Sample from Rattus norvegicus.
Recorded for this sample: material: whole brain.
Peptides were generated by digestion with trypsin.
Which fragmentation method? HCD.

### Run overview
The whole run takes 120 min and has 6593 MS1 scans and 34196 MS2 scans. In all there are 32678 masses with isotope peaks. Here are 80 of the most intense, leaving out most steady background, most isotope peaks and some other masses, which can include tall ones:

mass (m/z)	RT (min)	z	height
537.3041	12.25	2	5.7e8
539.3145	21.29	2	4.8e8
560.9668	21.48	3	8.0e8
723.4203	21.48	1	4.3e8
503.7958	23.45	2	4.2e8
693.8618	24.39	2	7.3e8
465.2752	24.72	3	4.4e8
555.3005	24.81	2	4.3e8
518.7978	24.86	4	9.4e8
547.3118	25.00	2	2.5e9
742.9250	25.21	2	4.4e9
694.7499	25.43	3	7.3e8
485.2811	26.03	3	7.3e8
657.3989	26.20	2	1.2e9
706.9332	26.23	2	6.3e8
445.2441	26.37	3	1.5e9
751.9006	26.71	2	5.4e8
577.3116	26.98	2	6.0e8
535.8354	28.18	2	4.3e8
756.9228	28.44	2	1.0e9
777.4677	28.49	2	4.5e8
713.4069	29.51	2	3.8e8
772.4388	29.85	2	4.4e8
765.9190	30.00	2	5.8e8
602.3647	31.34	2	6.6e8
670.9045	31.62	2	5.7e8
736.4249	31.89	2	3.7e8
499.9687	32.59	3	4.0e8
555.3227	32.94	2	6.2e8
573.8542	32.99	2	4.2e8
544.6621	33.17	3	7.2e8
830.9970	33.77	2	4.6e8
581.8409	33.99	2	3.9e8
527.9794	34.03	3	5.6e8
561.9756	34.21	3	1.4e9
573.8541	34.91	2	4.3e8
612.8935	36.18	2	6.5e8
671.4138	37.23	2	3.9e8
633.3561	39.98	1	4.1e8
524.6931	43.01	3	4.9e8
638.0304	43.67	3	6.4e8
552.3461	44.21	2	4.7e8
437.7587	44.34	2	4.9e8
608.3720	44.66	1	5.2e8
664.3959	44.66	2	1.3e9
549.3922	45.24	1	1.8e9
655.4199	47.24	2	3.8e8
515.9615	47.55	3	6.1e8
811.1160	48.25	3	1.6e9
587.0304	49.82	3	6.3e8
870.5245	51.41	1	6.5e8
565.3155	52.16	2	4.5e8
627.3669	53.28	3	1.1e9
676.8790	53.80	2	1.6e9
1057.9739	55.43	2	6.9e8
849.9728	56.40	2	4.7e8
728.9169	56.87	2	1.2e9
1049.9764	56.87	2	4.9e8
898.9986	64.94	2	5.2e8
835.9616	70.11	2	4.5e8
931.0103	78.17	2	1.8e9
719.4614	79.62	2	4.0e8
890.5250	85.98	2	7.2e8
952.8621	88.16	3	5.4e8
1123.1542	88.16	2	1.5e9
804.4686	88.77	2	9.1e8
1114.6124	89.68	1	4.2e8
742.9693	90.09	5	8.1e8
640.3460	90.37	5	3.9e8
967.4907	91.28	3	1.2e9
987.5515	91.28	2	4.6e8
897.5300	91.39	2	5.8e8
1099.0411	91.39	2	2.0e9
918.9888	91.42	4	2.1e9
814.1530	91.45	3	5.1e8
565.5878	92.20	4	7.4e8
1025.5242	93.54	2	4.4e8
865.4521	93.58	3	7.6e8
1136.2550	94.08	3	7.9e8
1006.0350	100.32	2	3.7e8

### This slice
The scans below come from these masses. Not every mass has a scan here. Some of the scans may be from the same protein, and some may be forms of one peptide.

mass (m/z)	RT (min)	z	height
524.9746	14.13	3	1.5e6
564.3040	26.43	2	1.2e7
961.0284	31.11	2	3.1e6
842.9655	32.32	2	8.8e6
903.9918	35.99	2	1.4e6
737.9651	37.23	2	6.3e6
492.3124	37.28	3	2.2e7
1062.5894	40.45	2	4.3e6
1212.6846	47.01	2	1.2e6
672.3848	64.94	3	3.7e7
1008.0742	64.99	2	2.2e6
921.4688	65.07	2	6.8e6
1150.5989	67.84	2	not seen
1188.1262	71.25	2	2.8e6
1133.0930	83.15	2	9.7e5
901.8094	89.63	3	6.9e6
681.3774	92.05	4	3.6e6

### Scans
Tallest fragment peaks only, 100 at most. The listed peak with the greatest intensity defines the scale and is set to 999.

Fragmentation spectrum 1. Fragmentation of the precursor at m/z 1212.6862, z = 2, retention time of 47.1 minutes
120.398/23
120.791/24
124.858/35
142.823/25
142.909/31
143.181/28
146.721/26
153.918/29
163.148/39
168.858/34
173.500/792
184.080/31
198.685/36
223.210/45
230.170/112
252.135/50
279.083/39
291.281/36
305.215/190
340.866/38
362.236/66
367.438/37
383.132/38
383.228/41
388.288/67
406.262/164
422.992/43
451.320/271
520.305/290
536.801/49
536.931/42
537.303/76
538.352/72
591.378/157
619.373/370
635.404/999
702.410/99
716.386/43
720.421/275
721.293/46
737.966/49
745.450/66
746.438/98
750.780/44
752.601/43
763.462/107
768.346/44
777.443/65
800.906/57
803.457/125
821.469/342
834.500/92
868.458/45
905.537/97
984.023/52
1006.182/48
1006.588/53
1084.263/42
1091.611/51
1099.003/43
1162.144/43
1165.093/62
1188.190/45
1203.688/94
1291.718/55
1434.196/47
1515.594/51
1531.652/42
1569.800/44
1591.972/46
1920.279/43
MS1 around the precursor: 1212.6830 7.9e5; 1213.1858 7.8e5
Interpretation: [TMTpro]-TNVTTPTALSQTAAQPSK[TMTpro]
How sure: near certain, 99%
Lower-ranked matches: none found
From: Treacher Collins Franceschetti syndrome 1, homolog (Predicted), isoform CRA_a (Tcof1_predicted, A6IXE0)
What each peak is: 305.215: whole tag, 383.228: int. PTAL, 406.262: b1, 451.320: y1, 520.305: b2, 538.352: y2, 591.378: a3, 619.373: b3, 635.404: y3, 702.410: b4-18, 720.421: b4, 745.450: y4-18, 746.438: y4-17, 763.462: y4, 803.457: b5-18, 821.469: b5, 834.500: y5, 905.537: y6, 1006.588: y7, 1203.688: b9

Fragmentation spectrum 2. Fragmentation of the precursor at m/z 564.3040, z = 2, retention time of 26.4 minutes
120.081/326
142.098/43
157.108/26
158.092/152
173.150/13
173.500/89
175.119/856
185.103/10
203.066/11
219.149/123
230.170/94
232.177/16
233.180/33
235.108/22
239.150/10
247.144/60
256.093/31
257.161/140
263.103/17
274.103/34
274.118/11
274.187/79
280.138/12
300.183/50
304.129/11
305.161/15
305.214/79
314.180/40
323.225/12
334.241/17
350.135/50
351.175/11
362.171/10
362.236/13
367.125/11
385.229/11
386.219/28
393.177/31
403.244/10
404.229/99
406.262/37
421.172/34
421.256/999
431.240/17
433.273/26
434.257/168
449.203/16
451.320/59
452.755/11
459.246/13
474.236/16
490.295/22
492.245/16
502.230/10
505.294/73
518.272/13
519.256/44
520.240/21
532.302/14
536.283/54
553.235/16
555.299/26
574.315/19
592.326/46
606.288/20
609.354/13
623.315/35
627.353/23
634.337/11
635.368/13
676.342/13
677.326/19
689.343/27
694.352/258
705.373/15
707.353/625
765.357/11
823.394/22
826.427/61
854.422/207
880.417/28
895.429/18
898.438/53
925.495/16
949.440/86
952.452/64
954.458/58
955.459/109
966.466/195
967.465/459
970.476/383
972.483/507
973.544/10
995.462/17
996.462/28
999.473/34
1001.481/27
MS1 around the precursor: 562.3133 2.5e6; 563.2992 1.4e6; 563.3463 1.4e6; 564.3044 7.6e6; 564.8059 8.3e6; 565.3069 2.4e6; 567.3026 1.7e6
Interpretation: [TMTpro]-EASDFVR
How sure: near certain, 99%
Lower-ranked matches: none found
From: Solute carrier family 25 member 36 (Slc25a36, D4ACN9)
What each peak is: 120.081: imm(F), 157.108: y1-18, 158.092: y1-17, 175.119: y1, 203.066: int. SD, 219.149: int. FV-28, 235.108: int. DF-28, 247.144: int. FV, 256.093: int. ASD-18, 257.161: y2-17, 263.103: int. DF, 274.103: int. ASD, 274.187: y2, 305.214: whole tag, 350.135: int. SDF, 362.171: int. DFV, 403.244: y3-18, 404.229: y3-17, 406.262: a1, 421.172: int. ASDF, 421.256: y3, 434.257: b1, 449.203: int. SDFV, 505.294: b2, 518.272: y4-18, 519.256: y4-17, 536.283: y4, 555.299: precursor-18^2, 574.315: b3-18, 592.326: b3, 606.288: y5-17, 623.315: y5, 676.342: y6-18, 677.326: y6-17, 689.343: b4-18, 694.352: y6, 707.353: b4, 826.427: a5, 854.422: b5

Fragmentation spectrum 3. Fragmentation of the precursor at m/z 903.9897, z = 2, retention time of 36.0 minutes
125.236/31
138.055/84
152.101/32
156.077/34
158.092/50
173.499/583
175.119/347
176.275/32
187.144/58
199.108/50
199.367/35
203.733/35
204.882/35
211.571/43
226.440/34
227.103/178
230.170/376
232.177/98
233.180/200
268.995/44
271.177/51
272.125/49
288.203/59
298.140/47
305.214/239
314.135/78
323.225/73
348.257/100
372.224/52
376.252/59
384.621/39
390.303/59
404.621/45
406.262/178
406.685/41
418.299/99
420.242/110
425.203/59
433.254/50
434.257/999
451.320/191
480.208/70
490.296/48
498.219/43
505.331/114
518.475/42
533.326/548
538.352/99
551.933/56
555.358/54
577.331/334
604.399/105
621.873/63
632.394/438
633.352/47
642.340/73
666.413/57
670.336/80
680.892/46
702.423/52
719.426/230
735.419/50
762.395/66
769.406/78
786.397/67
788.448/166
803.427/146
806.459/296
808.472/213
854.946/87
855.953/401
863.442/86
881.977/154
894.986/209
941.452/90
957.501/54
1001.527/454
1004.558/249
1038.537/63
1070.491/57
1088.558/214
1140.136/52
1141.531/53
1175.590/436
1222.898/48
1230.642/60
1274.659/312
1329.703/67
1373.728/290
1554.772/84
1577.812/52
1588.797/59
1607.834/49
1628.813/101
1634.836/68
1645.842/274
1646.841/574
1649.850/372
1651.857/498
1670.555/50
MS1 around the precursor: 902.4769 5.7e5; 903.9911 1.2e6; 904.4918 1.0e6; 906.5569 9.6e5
Interpretation: [TMTpro]-EVVSSPTPESTTLR
How sure: near certain, 99%
Lower-ranked matches: none found
From: Striated muscle-specific serine/threonine-protein kinase (Speg, Q63638)
What each peak is: 158.092: y1-17, 175.119: y1, 199.108: int. PT, 227.103: int. PE, 271.177: y2-17, 272.125: int. SSP, 288.203: y2, 305.214: whole tag, 314.135: int. PES, 372.224: y3-17, 406.262: a1, 425.203: int. PTPE, 434.257: b1, 490.296: y4, 505.331: a2, 533.326: b2, 577.331: y5, 604.399: a3, 632.394: b3, 719.426: b4, 786.397: y7-17, 788.448: b5-18, 803.427: y7, 806.459: b5, 894.986: precursor-18^2, 1001.527: y9, 1004.558: b7, 1088.558: y10, 1175.590: y11, 1274.659: y12, 1373.728: y13

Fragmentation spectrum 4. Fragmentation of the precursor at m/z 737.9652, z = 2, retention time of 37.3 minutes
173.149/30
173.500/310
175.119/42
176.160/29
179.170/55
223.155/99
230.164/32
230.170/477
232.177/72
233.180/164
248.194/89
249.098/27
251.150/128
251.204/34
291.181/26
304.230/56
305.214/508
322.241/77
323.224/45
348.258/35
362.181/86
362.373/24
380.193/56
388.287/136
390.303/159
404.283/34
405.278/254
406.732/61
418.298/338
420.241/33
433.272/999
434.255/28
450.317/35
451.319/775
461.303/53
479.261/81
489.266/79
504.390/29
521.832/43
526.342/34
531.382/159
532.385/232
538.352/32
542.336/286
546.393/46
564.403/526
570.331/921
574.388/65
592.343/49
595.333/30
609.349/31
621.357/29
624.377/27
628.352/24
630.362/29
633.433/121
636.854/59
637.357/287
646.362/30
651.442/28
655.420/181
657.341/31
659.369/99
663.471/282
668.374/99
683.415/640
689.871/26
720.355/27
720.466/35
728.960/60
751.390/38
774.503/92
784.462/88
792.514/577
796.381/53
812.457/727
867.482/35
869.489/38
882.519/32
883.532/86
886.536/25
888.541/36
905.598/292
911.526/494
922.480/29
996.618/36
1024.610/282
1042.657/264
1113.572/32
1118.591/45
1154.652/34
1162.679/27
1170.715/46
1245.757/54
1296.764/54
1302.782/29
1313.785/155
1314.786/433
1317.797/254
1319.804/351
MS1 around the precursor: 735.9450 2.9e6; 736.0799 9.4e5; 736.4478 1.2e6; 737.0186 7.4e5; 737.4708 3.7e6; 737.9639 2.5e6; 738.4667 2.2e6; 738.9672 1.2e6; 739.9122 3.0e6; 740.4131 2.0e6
Interpretation: [TMTpro]-QHIEVLK[TMTpro]
How sure: near certain, 99%
Lower-ranked matches: none found
From: ELKS/Rab6-interacting/CAST family member 1 (Erc1, Q811U3) (or a close relative)
What each peak is: 223.155: int. HI-28, 251.150: int. HI, 305.214: whole tag, 362.181: int. HIE-18, 380.193: int. HIE, 405.278: a1, 406.732: b4^2, 433.272: b1, 451.319: y1, 479.261: int. HIEV, 521.832: y6^2, 542.336: a2, 546.393: y2-18, 564.403: y2, 570.331: b2, 655.420: a3, 663.471: y3, 683.415: b3, 728.960: precursor-18^2, 774.503: y4-18, 784.462: a4, 792.514: y4, 812.457: b4, 883.532: a5, 905.598: y5, 911.526: b5, 996.618: a6, 1024.610: b6, 1042.657: y6

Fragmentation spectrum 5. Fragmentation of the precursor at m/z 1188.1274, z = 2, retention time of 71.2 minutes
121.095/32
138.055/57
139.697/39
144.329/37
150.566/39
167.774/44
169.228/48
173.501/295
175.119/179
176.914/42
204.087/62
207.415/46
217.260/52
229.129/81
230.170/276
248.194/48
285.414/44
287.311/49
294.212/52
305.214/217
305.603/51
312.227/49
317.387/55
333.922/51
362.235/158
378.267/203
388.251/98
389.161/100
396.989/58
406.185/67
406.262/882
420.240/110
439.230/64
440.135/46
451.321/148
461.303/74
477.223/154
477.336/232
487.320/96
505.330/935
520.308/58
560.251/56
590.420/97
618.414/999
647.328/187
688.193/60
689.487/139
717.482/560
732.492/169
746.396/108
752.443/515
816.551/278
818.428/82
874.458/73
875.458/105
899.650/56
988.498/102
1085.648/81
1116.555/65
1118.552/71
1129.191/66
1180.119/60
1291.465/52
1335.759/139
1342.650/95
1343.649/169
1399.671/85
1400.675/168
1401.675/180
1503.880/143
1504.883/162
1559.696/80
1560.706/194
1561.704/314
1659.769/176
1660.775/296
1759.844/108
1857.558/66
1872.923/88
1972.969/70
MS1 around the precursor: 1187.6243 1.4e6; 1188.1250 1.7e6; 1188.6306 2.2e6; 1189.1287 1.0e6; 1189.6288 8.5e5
Interpretation: [TMTpro]-TVLVVC[Carbamidomethyl]GPEQNGAVGLAC[Carbamidomethyl]AR
How sure: near certain, 99%
Lower-ranked matches: none found
From: NADH dehydrogenase [ubiquinone] 1 alpha subcomplex subunit 13 (Yjefn3, A0ABK0LD16)
What each peak is: 175.119: y1, 229.129: y2-17, 305.214: whole tag, 312.227: int. VLV, 378.267: a1, 389.161: y3-17, 406.185: y3, 406.262: b1, 477.223: y4, 477.336: a2, 487.320: b2-18, 505.330: b2, 590.420: a3, 618.414: b3, 647.328: y6, 689.487: a4, 717.482: b4, 746.396: y7, 816.551: b5, 874.458: y9, 988.498: y10, 1116.555: y11, 1342.650: y13, 1399.671: y14, 1559.696: y15

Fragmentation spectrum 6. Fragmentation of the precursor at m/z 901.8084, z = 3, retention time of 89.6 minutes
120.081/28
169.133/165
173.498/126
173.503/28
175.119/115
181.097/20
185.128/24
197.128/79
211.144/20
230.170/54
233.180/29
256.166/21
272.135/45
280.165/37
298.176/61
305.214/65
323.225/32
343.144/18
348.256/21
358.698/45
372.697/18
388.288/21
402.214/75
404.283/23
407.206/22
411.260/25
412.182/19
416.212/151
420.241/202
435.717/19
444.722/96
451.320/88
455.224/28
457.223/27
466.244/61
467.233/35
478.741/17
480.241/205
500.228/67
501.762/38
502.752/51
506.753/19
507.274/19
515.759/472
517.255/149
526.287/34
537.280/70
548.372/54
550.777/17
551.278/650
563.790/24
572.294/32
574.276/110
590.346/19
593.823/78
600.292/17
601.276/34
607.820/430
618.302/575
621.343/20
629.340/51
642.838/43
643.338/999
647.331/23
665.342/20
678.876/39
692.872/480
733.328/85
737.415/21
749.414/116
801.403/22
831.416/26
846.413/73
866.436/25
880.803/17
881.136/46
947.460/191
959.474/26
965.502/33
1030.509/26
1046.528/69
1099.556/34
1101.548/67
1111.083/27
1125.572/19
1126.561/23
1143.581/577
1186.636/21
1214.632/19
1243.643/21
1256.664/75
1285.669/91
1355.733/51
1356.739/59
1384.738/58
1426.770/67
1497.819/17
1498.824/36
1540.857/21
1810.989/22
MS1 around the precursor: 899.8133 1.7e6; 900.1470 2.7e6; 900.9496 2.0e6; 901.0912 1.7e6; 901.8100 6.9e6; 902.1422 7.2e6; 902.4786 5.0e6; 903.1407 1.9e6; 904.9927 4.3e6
Interpretation: [TMTpro]-NSGM[Oxidation]PSGAAAIAVLPVTLDTPMNR
How sure: near certain, 99%
Lower-ranked matches: none found
From: Dihydropteridine reductase (Qdpr, P11348)
What each peak is: 175.119: y1, 256.166: int. AAI, 272.135: y2-17, 280.165: int. PVT-18, 298.176: int. PVT, 305.214: whole tag, 343.144: int. PMN, 411.260: int. LPVT, 455.224: int. PSGAAA, 500.228: y4-17, 517.255: y4, 526.287: int. PVTLD, 572.294: y10^2, 600.292: y5-18, 601.276: y5-17, 618.302: y5, 733.328: y6, 846.413: y7, 947.460: y8, 1046.528: y9, 1125.572: y10-18, 1126.561: y10-17, 1143.581: y10, 1256.664: y11, 1355.733: y12, 1356.739: y12 iso1, 1426.770: y13

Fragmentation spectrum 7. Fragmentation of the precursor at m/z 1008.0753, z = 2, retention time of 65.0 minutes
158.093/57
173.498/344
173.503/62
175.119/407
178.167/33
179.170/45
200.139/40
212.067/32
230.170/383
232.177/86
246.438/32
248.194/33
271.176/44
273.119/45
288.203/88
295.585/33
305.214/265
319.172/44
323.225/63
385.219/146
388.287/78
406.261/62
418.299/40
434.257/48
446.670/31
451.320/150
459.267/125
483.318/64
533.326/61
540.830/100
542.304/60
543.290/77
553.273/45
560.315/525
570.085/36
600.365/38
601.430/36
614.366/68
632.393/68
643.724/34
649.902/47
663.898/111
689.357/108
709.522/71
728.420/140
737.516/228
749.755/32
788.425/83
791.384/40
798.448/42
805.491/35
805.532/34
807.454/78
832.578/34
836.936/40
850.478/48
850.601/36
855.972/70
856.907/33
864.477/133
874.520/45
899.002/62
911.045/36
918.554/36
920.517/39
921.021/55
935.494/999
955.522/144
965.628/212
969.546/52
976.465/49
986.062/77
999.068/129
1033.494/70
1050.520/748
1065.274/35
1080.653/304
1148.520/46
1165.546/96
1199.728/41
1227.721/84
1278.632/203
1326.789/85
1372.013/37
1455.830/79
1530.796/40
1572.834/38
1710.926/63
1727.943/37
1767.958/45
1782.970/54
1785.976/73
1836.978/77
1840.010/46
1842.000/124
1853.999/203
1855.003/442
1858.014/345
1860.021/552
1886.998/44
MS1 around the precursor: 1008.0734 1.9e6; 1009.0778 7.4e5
Interpretation: [TMTpro]-K[TMTpro]LDDFVETGNIR
How sure: near certain, 99%
Lower-ranked matches: none found
From: Lysosome membrane protein 2 (Scarb2, P27615)
What each peak is: 158.093: y1-17, 175.119: y1, 271.176: y2-17, 273.119: int. TGN, 288.203: y2, 305.214: whole tag, 385.219: y3-17, 459.267: y4, 542.304: y5-18, 543.290: y5-17, 560.315: y5, 663.898: b6^2, 689.357: y6, 709.522: a1, 728.420: b7^2, 737.516: b1, 788.425: y7, 798.448: b9-18^2, 807.454: b9^2, 850.601: b2, 864.477: b10^2, 921.021: b11^2, 935.494: y8, 965.628: b3, 999.068: precursor-18^2, 1033.494: y9-17, 1050.520: y9, 1080.653: b4, 1148.520: y10-17, 1165.546: y10, 1199.728: a5, 1227.721: b5, 1278.632: y11, 1326.789: b6, 1455.830: b7, 1710.926: b10-17, 1727.943: b10
Likely interfering peptide: [TMTpro]-EVVTSDDGSDC[Carbamidomethyl]GDGMDLGLTHSFSGR (3+), giving 319.172: y3, 533.326: b2, 553.273: y5, 632.393: b3, 791.384: y7

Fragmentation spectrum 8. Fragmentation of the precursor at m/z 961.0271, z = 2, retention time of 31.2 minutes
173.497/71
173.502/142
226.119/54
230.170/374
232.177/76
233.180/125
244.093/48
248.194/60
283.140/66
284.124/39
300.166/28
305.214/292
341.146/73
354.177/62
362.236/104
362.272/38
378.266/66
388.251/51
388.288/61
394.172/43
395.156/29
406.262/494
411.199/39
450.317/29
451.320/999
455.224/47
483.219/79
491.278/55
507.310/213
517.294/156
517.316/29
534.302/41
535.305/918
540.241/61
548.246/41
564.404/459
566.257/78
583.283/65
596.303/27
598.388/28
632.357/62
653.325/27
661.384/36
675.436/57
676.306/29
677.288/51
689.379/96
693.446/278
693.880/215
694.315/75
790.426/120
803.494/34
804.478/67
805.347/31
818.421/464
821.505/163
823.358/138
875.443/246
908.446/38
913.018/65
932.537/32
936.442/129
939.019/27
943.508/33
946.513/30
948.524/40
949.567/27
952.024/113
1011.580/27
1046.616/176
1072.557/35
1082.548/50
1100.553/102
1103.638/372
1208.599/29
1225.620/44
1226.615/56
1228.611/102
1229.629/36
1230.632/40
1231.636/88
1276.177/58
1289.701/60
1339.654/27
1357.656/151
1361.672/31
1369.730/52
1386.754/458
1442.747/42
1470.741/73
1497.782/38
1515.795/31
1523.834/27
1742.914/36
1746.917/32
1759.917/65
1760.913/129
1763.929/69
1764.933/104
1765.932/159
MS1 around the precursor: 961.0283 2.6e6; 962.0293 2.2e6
Interpretation: [TMTpro]-TEPGEGPQQEIK[TMTpro]
How sure: near certain, 99%
Lower-ranked matches: none found
From: Striated muscle-specific serine/threonine-protein kinase (Speg, Q63638)
What each peak is: 226.119: int. PQ, 244.093: int. GEG, 283.140: int. GPQ, 284.124: int. EPG, 305.214: whole tag, 341.146: int. PGEG, 354.177: int. PQQ, 378.266: a1, 406.262: b1, 411.199: int. GPQQ, 451.320: y1, 483.219: int. PQQE, 507.310: a2, 517.294: b2-18, 535.305: b2, 564.404: y2, 566.257: int. PGEGPQ, 596.303: int. PQQEI, 632.357: b3, 661.384: a4, 675.436: y3-18, 689.379: b4, 693.446: y3, 693.880: y10^2, 790.426: a5, 803.494: y4-18, 804.478: y4-17, 818.421: b5, 821.505: y4, 875.443: b6, 932.537: y5-17, 949.567: y5, 952.024: precursor-18^2, 1046.616: y6, 1072.557: a8, 1082.548: b8-18, 1100.553: b8, 1103.638: y7, 1228.611: b9, 1289.701: y9, 1339.654: b10-18, 1357.656: b10, 1369.730: y10-17, 1386.754: y10, 1442.747: a11, 1470.741: b11, 1497.782: y11-18, 1515.795: y11

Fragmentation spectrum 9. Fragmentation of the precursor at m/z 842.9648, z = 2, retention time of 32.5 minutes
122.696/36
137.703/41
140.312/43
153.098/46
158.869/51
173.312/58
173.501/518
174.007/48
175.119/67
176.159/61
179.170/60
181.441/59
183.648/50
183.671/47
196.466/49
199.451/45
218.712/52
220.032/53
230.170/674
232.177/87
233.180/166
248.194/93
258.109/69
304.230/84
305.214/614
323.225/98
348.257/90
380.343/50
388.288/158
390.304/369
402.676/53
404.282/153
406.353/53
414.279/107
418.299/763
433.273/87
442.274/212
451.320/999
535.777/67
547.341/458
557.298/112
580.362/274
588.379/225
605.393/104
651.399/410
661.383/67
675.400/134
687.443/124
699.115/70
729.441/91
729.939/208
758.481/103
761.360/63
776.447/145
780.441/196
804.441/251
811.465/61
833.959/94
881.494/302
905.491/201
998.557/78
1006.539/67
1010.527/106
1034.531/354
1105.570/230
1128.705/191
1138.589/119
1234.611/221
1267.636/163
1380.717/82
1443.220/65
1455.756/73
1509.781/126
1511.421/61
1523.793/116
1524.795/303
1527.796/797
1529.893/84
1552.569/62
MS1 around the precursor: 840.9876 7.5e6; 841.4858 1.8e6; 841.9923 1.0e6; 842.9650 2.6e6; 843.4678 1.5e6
Interpretation: [TMTpro]-LEQETEAEK[TMTpro]
How sure: near certain, 99%
Lower-ranked matches: none found
From: Interferon-induced GTP-binding protein Mx2 (Mx2, P18589) (or a close relative)
What each peak is: 258.109: int. EQ, 305.214: whole tag, 390.304: a1, 418.299: b1, 451.320: y1, 547.341: b2, 580.362: y2, 651.399: y3, 675.400: b3, 776.447: a4, 780.441: y4, 804.441: b4, 833.959: precursor-18^2, 881.494: y5, 905.491: b5, 1006.539: a6, 1010.527: y6, 1034.531: b6, 1105.570: b7, 1138.589: y7, 1234.611: b8, 1267.636: y8

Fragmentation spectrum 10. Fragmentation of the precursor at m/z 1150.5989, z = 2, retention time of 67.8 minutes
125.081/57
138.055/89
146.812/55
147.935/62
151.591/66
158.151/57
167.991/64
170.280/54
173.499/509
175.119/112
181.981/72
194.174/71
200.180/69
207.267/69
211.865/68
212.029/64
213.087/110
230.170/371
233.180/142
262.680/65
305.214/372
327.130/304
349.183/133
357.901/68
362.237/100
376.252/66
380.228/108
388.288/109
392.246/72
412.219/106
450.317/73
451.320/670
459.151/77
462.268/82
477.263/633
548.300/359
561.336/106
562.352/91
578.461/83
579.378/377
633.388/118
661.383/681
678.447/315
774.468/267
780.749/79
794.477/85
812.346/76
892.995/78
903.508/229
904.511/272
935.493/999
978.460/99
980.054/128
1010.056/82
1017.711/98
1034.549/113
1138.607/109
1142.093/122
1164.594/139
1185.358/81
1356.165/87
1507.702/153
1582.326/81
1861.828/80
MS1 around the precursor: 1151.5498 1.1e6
Interpretation: [TMTpro]-GDALIEMESEQDVQK[TMTpro]
How sure: near certain, 99%
Lower-ranked matches: none found
From: G-rich sequence factor 1 (Grsf1, A0A8I6G4I5)
What each peak is: 305.214: whole tag, 362.237: b1, 451.320: y1, 477.263: b2, 548.300: b3, 562.352: y2-17, 579.378: y2, 633.388: a4, 661.383: b4, 678.447: y3, 774.468: b5, 903.508: b6, 904.511: y5-17, 1034.549: b7, 1142.093: precursor-17^2

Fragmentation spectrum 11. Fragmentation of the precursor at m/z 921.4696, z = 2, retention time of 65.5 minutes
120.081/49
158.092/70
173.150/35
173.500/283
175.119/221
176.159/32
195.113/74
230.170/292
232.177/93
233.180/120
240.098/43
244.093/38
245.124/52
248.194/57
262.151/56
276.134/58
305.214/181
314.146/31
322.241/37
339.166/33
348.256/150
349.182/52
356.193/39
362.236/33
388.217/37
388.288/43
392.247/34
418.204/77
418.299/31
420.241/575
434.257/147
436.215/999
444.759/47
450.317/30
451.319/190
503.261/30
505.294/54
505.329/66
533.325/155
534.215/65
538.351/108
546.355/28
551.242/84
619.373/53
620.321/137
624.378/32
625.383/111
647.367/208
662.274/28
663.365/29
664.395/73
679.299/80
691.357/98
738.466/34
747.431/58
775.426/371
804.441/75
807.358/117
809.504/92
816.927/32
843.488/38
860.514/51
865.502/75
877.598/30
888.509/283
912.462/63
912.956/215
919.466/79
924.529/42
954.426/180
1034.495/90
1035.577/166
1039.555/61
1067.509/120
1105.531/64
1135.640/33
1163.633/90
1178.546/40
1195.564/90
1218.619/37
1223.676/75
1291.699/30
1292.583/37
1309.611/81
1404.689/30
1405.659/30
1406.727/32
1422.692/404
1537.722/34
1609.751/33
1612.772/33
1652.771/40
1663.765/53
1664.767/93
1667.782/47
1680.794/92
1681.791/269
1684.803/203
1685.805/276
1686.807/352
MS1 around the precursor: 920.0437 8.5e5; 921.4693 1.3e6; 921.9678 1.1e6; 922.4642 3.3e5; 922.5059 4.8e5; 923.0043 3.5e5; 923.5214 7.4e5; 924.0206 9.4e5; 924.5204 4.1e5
Interpretation: [TMTpro]-DLNQLFQQDSSSR
How sure: near certain, 99%
Lower-ranked matches: none found
From: ELKS/Rab6-interacting/CAST family member 1 (Erc1, Q811U3)
What each peak is: 120.081: imm(F), 158.092: y1-17, 175.119: y1, 244.093: int. QD, 245.124: y2-17, 262.151: y2, 276.134: int. FQ, 305.214: whole tag, 349.182: y3, 356.193: int. LNQ, 392.247: a1, 418.204: y4-18, 420.241: b1, 436.215: y4, 503.261: int. NQLF, 505.329: a2, 533.325: b2, 534.215: y5-17, 551.242: y5, 619.373: a3, 647.367: b3, 662.274: y6-17, 679.299: y6, 747.431: a4, 775.426: b4, 807.358: y7, 860.514: a5, 888.509: b5, 912.462: precursor-18^2, 912.956: precursor-17^2, 954.426: y8, 1035.577: b6, 1067.509: y9, 1135.640: a7, 1163.633: b7, 1178.546: y10-17, 1195.564: y10, 1291.699: b8, 1292.583: y11-17, 1309.611: y11, 1404.689: y12-18, 1405.659: y12-17, 1406.727: b9, 1422.692: y12

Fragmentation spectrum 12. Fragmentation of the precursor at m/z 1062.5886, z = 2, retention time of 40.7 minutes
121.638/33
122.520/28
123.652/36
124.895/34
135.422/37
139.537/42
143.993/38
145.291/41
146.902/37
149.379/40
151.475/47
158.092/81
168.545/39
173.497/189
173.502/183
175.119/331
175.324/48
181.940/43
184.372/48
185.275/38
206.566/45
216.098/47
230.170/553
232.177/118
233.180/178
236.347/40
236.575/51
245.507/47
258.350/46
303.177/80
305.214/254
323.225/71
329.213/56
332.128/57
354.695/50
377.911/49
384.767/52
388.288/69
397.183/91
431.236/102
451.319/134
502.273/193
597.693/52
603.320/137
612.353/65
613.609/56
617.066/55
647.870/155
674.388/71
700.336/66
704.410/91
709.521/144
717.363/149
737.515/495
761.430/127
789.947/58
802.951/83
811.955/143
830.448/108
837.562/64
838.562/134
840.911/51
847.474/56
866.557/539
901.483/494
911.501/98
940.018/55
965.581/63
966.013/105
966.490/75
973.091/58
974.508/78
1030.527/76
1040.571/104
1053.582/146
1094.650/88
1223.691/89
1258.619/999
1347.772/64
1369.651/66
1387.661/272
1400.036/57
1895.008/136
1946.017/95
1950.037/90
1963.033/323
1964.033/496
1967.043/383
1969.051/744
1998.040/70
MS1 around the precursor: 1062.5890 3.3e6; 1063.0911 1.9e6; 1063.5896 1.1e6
Interpretation: [TMTpro]-K[TMTpro]EPMEALNTAQGAR
How sure: near certain, 99%
Lower-ranked matches: none found
From: RGD1563224 protein (Tmem65, A1L1L9)
What each peak is: 158.092: y1-17, 175.119: y1, 216.098: int. NT, 303.177: y3, 305.214: whole tag, 332.128: int. MEA, 431.236: y4, 502.273: y5, 603.320: y6, 700.336: y7-17, 704.410: b7^2, 709.521: a1, 717.363: y7, 737.515: b1, 761.430: b8^2, 802.951: b9-18^2, 811.955: b9^2, 830.448: y8, 838.562: a2, 847.474: b10^2, 866.557: b2, 901.483: y9, 911.501: b11^2, 940.018: b12^2, 1030.527: y10, 1053.582: precursor-18^2, 1094.650: b4, 1223.691: b5, 1258.619: y12, 1369.651: y13-18, 1387.661: y13

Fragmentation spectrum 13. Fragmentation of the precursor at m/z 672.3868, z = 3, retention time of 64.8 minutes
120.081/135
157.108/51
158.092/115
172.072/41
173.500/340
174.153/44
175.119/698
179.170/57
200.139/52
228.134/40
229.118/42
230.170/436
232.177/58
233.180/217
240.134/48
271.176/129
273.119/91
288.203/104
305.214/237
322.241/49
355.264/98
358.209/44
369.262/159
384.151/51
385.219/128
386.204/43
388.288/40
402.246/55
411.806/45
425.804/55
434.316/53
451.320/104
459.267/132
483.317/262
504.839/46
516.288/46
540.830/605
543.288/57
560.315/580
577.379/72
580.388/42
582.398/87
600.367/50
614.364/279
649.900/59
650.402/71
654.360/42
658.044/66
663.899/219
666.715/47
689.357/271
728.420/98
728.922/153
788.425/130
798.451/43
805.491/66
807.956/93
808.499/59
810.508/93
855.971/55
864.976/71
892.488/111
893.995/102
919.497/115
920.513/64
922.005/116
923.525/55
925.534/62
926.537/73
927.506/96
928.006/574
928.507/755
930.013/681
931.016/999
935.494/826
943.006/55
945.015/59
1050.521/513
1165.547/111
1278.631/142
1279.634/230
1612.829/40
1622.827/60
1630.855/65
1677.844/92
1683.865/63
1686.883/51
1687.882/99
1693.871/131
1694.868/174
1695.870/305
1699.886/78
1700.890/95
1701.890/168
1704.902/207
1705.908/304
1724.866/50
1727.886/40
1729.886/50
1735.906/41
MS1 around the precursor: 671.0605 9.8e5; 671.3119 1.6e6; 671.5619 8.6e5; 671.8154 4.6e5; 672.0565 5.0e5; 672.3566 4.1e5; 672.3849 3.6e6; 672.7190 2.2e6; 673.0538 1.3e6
The same neutral mass as scan 7, in a different charge state and at about the same time. The peaks in common include scan 7's y4, y5, y6, y7, y8, y9, y10 and y11.
Interpretation: [TMTpro]-K[TMTpro]LDDFVETGNIR
How sure: near certain, 99%
Lower-ranked matches: none found
From: Lysosome membrane protein 2 (Scarb2, P27615)
What each peak is: 120.081: imm(F), 157.108: y1-18, 158.092: y1-17, 175.119: y1, 271.176: y2-17, 273.119: int. TGN, 288.203: y2, 305.214: whole tag, 369.262: b1^2, 385.219: y3-17, 386.204: y7-17^2, 402.246: y3, 425.804: b2^2, 459.267: y4, 483.317: b3^2, 540.830: b4^2, 543.288: y5-17, 560.315: y5, 614.364: b5^2, 663.899: b6^2, 666.715: precursor-17^3, 689.357: y6, 728.420: b7^2, 728.922: b7^2 iso1, 788.425: y7, 798.451: b9-18^2, 935.494: y8, 1050.521: y9, 1165.547: y10, 1278.631: y11

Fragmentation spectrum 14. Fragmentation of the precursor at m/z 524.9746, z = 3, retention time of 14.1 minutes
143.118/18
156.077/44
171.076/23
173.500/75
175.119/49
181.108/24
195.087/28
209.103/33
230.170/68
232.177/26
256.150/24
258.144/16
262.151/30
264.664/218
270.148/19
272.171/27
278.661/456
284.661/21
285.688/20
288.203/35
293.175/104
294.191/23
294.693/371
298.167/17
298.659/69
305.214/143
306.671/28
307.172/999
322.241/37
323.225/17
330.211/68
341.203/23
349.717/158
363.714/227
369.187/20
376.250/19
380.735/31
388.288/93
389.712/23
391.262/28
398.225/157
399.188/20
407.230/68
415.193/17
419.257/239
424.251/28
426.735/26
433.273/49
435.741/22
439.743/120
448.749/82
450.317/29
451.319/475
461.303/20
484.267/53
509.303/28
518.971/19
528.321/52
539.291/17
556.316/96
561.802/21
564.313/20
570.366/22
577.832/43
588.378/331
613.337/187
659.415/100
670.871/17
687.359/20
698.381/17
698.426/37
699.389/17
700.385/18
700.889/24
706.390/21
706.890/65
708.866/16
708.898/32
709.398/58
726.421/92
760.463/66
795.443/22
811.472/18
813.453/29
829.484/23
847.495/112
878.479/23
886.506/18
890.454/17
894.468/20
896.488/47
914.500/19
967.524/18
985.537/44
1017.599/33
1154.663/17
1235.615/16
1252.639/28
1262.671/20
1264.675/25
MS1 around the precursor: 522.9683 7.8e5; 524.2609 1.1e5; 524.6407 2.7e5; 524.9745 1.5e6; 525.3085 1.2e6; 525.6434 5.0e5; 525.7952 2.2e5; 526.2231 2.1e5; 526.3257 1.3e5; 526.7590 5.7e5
Interpretation: [TMTpro]-NHGISTAHK[TMTpro]
How sure: near certain, 99%
Lower-ranked matches: none found
From: Low molecular weight phosphotyrosine protein phosphatase (A0ABK0LKL1)
What each peak is: 181.108: int. AH-28, 195.087: int. HG, 209.103: int. AH, 258.144: int. GIS, 270.148: b2-17^2, 278.661: b2^2, 294.693: y2^2, 298.167: b3-18^2, 298.659: b3-17^2, 305.214: whole tag, 307.172: b3^2, 330.211: y3^2, 363.714: b4^2, 380.735: y4^2, 391.262: a1, 398.225: b5-18^2, 407.230: b5^2, 419.257: b1, 424.251: y5^2, 448.749: b6-18^2, 451.319: y1, 484.267: b7-18^2, 509.303: y7^2, 518.971: precursor-18^3, 528.321: a2, 539.291: b2-17, 556.316: b2, 561.802: b8^2, 570.366: y2-18, 577.832: y8^2, 588.378: y2, 613.337: b3, 659.415: y3, 698.426: a4, 709.398: b4-17, 726.421: b4, 760.463: y4, 795.443: b5-18, 813.453: b5, 829.484: y5-18, 847.495: y5, 886.506: a6, 896.488: b6-18, 914.500: b6, 967.524: b7-18, 985.537: b7, 1017.599: y7, 1154.663: y8

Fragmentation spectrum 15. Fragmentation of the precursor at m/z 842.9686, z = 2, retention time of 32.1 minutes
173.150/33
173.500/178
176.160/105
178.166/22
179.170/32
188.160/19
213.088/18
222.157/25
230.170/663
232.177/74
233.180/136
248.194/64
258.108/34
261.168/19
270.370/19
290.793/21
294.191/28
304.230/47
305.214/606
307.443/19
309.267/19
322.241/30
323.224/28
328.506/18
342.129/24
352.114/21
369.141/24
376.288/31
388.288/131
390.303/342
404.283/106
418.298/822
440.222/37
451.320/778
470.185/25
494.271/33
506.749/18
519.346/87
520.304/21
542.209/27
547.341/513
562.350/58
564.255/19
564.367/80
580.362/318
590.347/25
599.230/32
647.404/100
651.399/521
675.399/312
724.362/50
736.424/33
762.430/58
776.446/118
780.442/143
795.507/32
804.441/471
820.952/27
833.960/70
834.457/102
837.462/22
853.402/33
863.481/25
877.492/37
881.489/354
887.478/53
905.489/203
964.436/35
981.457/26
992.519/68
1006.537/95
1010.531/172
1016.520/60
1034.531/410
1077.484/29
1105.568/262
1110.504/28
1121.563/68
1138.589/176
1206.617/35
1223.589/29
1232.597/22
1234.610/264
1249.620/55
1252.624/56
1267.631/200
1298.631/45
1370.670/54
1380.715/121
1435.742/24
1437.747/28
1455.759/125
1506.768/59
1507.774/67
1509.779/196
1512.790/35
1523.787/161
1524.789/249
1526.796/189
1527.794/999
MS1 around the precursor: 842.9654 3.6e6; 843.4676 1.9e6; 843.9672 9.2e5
Same precursor as scan 9 and at about the same time. Shared peaks include scan 9's y1, y2, y3, y4, y5, y6, y7 and y8.
Interpretation: [TMTpro]-LEQETEAEK[TMTpro]
How sure: near certain, 99%
Lower-ranked matches: none found
From: Interferon-induced GTP-binding protein Mx2 (Mx2, P18589) (or a close relative)
What each peak is: 258.108: int. EQ, 305.214: whole tag, 390.303: a1, 418.298: b1, 451.320: y1, 519.346: a2, 547.341: b2, 562.350: y2-18, 580.362: y2, 647.404: a3, 651.399: y3, 675.399: b3, 762.430: y4-18, 776.446: a4, 780.442: y4, 804.441: b4, 833.960: precursor-18^2, 834.457: precursor-17^2, 863.481: y5-18, 877.492: a5, 881.489: y5, 887.478: b5-18, 905.489: b5, 992.519: y6-18, 1006.537: a6, 1010.531: y6, 1016.520: b6-18, 1034.531: b6, 1105.568: b7, 1121.563: y7-17, 1138.589: y7, 1206.617: a8, 1234.610: b8, 1249.620: y8-18, 1267.631: y8

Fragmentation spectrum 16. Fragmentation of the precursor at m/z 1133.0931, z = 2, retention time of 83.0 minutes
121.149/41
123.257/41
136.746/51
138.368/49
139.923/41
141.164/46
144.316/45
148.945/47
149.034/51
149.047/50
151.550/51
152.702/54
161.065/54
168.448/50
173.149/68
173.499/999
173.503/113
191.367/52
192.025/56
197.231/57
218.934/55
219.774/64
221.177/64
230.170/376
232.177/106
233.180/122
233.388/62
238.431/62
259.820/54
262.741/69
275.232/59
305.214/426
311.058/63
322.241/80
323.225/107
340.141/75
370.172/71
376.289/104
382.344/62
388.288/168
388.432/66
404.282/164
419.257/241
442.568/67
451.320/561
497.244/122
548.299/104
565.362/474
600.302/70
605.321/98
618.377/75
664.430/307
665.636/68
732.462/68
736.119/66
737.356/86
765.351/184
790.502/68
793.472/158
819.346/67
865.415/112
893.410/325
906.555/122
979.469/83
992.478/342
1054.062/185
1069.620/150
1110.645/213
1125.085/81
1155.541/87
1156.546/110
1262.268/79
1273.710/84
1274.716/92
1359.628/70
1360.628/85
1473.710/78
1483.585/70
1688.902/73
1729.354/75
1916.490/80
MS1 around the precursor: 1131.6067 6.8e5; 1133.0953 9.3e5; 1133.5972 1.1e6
Interpretation: [TMTpro]-NEGC[Carbamidomethyl]QVYGFLEVNK[TMTpro]
How sure: near certain, 99%
Lower-ranked matches: none found
From: Endoplasmic reticulum-Golgi intermediate compartment protein (Ergic3, D3ZU83)
What each peak is: 305.214: whole tag, 419.257: b1, 451.320: y1, 548.299: b2, 565.362: y2, 605.321: b3, 664.430: y3, 737.356: a4, 765.351: b4, 793.472: y4, 865.415: a5, 893.410: b5, 906.555: y5, 992.478: b6, 1110.645: y7, 1155.541: b7, 1156.546: b7 iso1, 1273.710: y8, 1274.716: y8 iso1, 1359.628: b9, 1360.628: b9 iso1

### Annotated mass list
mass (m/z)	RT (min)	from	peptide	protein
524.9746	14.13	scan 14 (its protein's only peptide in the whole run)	[TMTpro]-NHGISTAHK[TMTpro]	Low molecular weight phosphotyrosine protein phosphatase (A0ABK0LKL1) (rests on one peptide)
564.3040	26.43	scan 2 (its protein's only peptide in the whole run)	[TMTpro]-EASDFVR	Slc25a36 (rests on one peptide)
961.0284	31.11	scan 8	[TMTpro]-TEPGEGPQQEIK[TMTpro]	Speg
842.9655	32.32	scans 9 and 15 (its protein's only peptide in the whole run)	[TMTpro]-LEQETEAEK[TMTpro]	Mx2 (or a close relative) (rests on one peptide)
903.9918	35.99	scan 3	[TMTpro]-EVVSSPTPESTTLR	Speg
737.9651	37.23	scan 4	[TMTpro]-QHIEVLK[TMTpro]	Erc1 (or a close relative)
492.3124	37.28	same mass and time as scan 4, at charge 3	[TMTpro]-QHIEVLK[TMTpro]	Erc1 (or a close relative)
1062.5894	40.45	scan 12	[TMTpro]-K[TMTpro]EPMEALNTAQGAR	Tmem65
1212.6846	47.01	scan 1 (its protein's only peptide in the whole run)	[TMTpro]-TNVTTPTALSQTAAQPSK[TMTpro]	Treacher Collins Franceschetti syndrome 1, homolog (Predicted), isoform CRA_a (A6IXE0) (rests on one peptide)
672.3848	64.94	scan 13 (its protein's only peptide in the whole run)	[TMTpro]-K[TMTpro]LDDFVETGNIR	Scarb2 (rests on one peptide)
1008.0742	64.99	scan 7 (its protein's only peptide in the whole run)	[TMTpro]-K[TMTpro]LDDFVETGNIR	Scarb2 (rests on one peptide)
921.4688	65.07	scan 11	[TMTpro]-DLNQLFQQDSSSR	Erc1
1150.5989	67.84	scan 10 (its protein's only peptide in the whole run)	[TMTpro]-GDALIEMESEQDVQK[TMTpro]	Grsf1 (rests on one peptide)
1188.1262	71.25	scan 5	[TMTpro]-TVLVVC[Carbamidomethyl]GPEQNGAVGLAC[Carbamidomethyl]AR	Yjefn3
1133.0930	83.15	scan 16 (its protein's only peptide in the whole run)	[TMTpro]-NEGC[Carbamidomethyl]QVYGFLEVNK[TMTpro]	Ergic3 (rests on one peptide)
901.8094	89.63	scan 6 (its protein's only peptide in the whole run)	[TMTpro]-NSGM[Oxidation]PSGAAAIAVLPVTLDTPMNR	Qdpr (rests on one peptide)
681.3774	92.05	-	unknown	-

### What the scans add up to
- Scans 3 and 8: 2 peptides of Striated muscle-specific serine/threonine-protein kinase (Speg, Q63638). These scans cover residues 585-596 and 2937-2950 of its 3259 residues.
- Scans 4 and 11: 2 peptides of ELKS/Rab6-interacting/CAST family member 1 (Erc1, Q811U3). These scans cover residues 241-253 and 473-479 of its 948 residues. 1 of the peptides could also come from a close relative.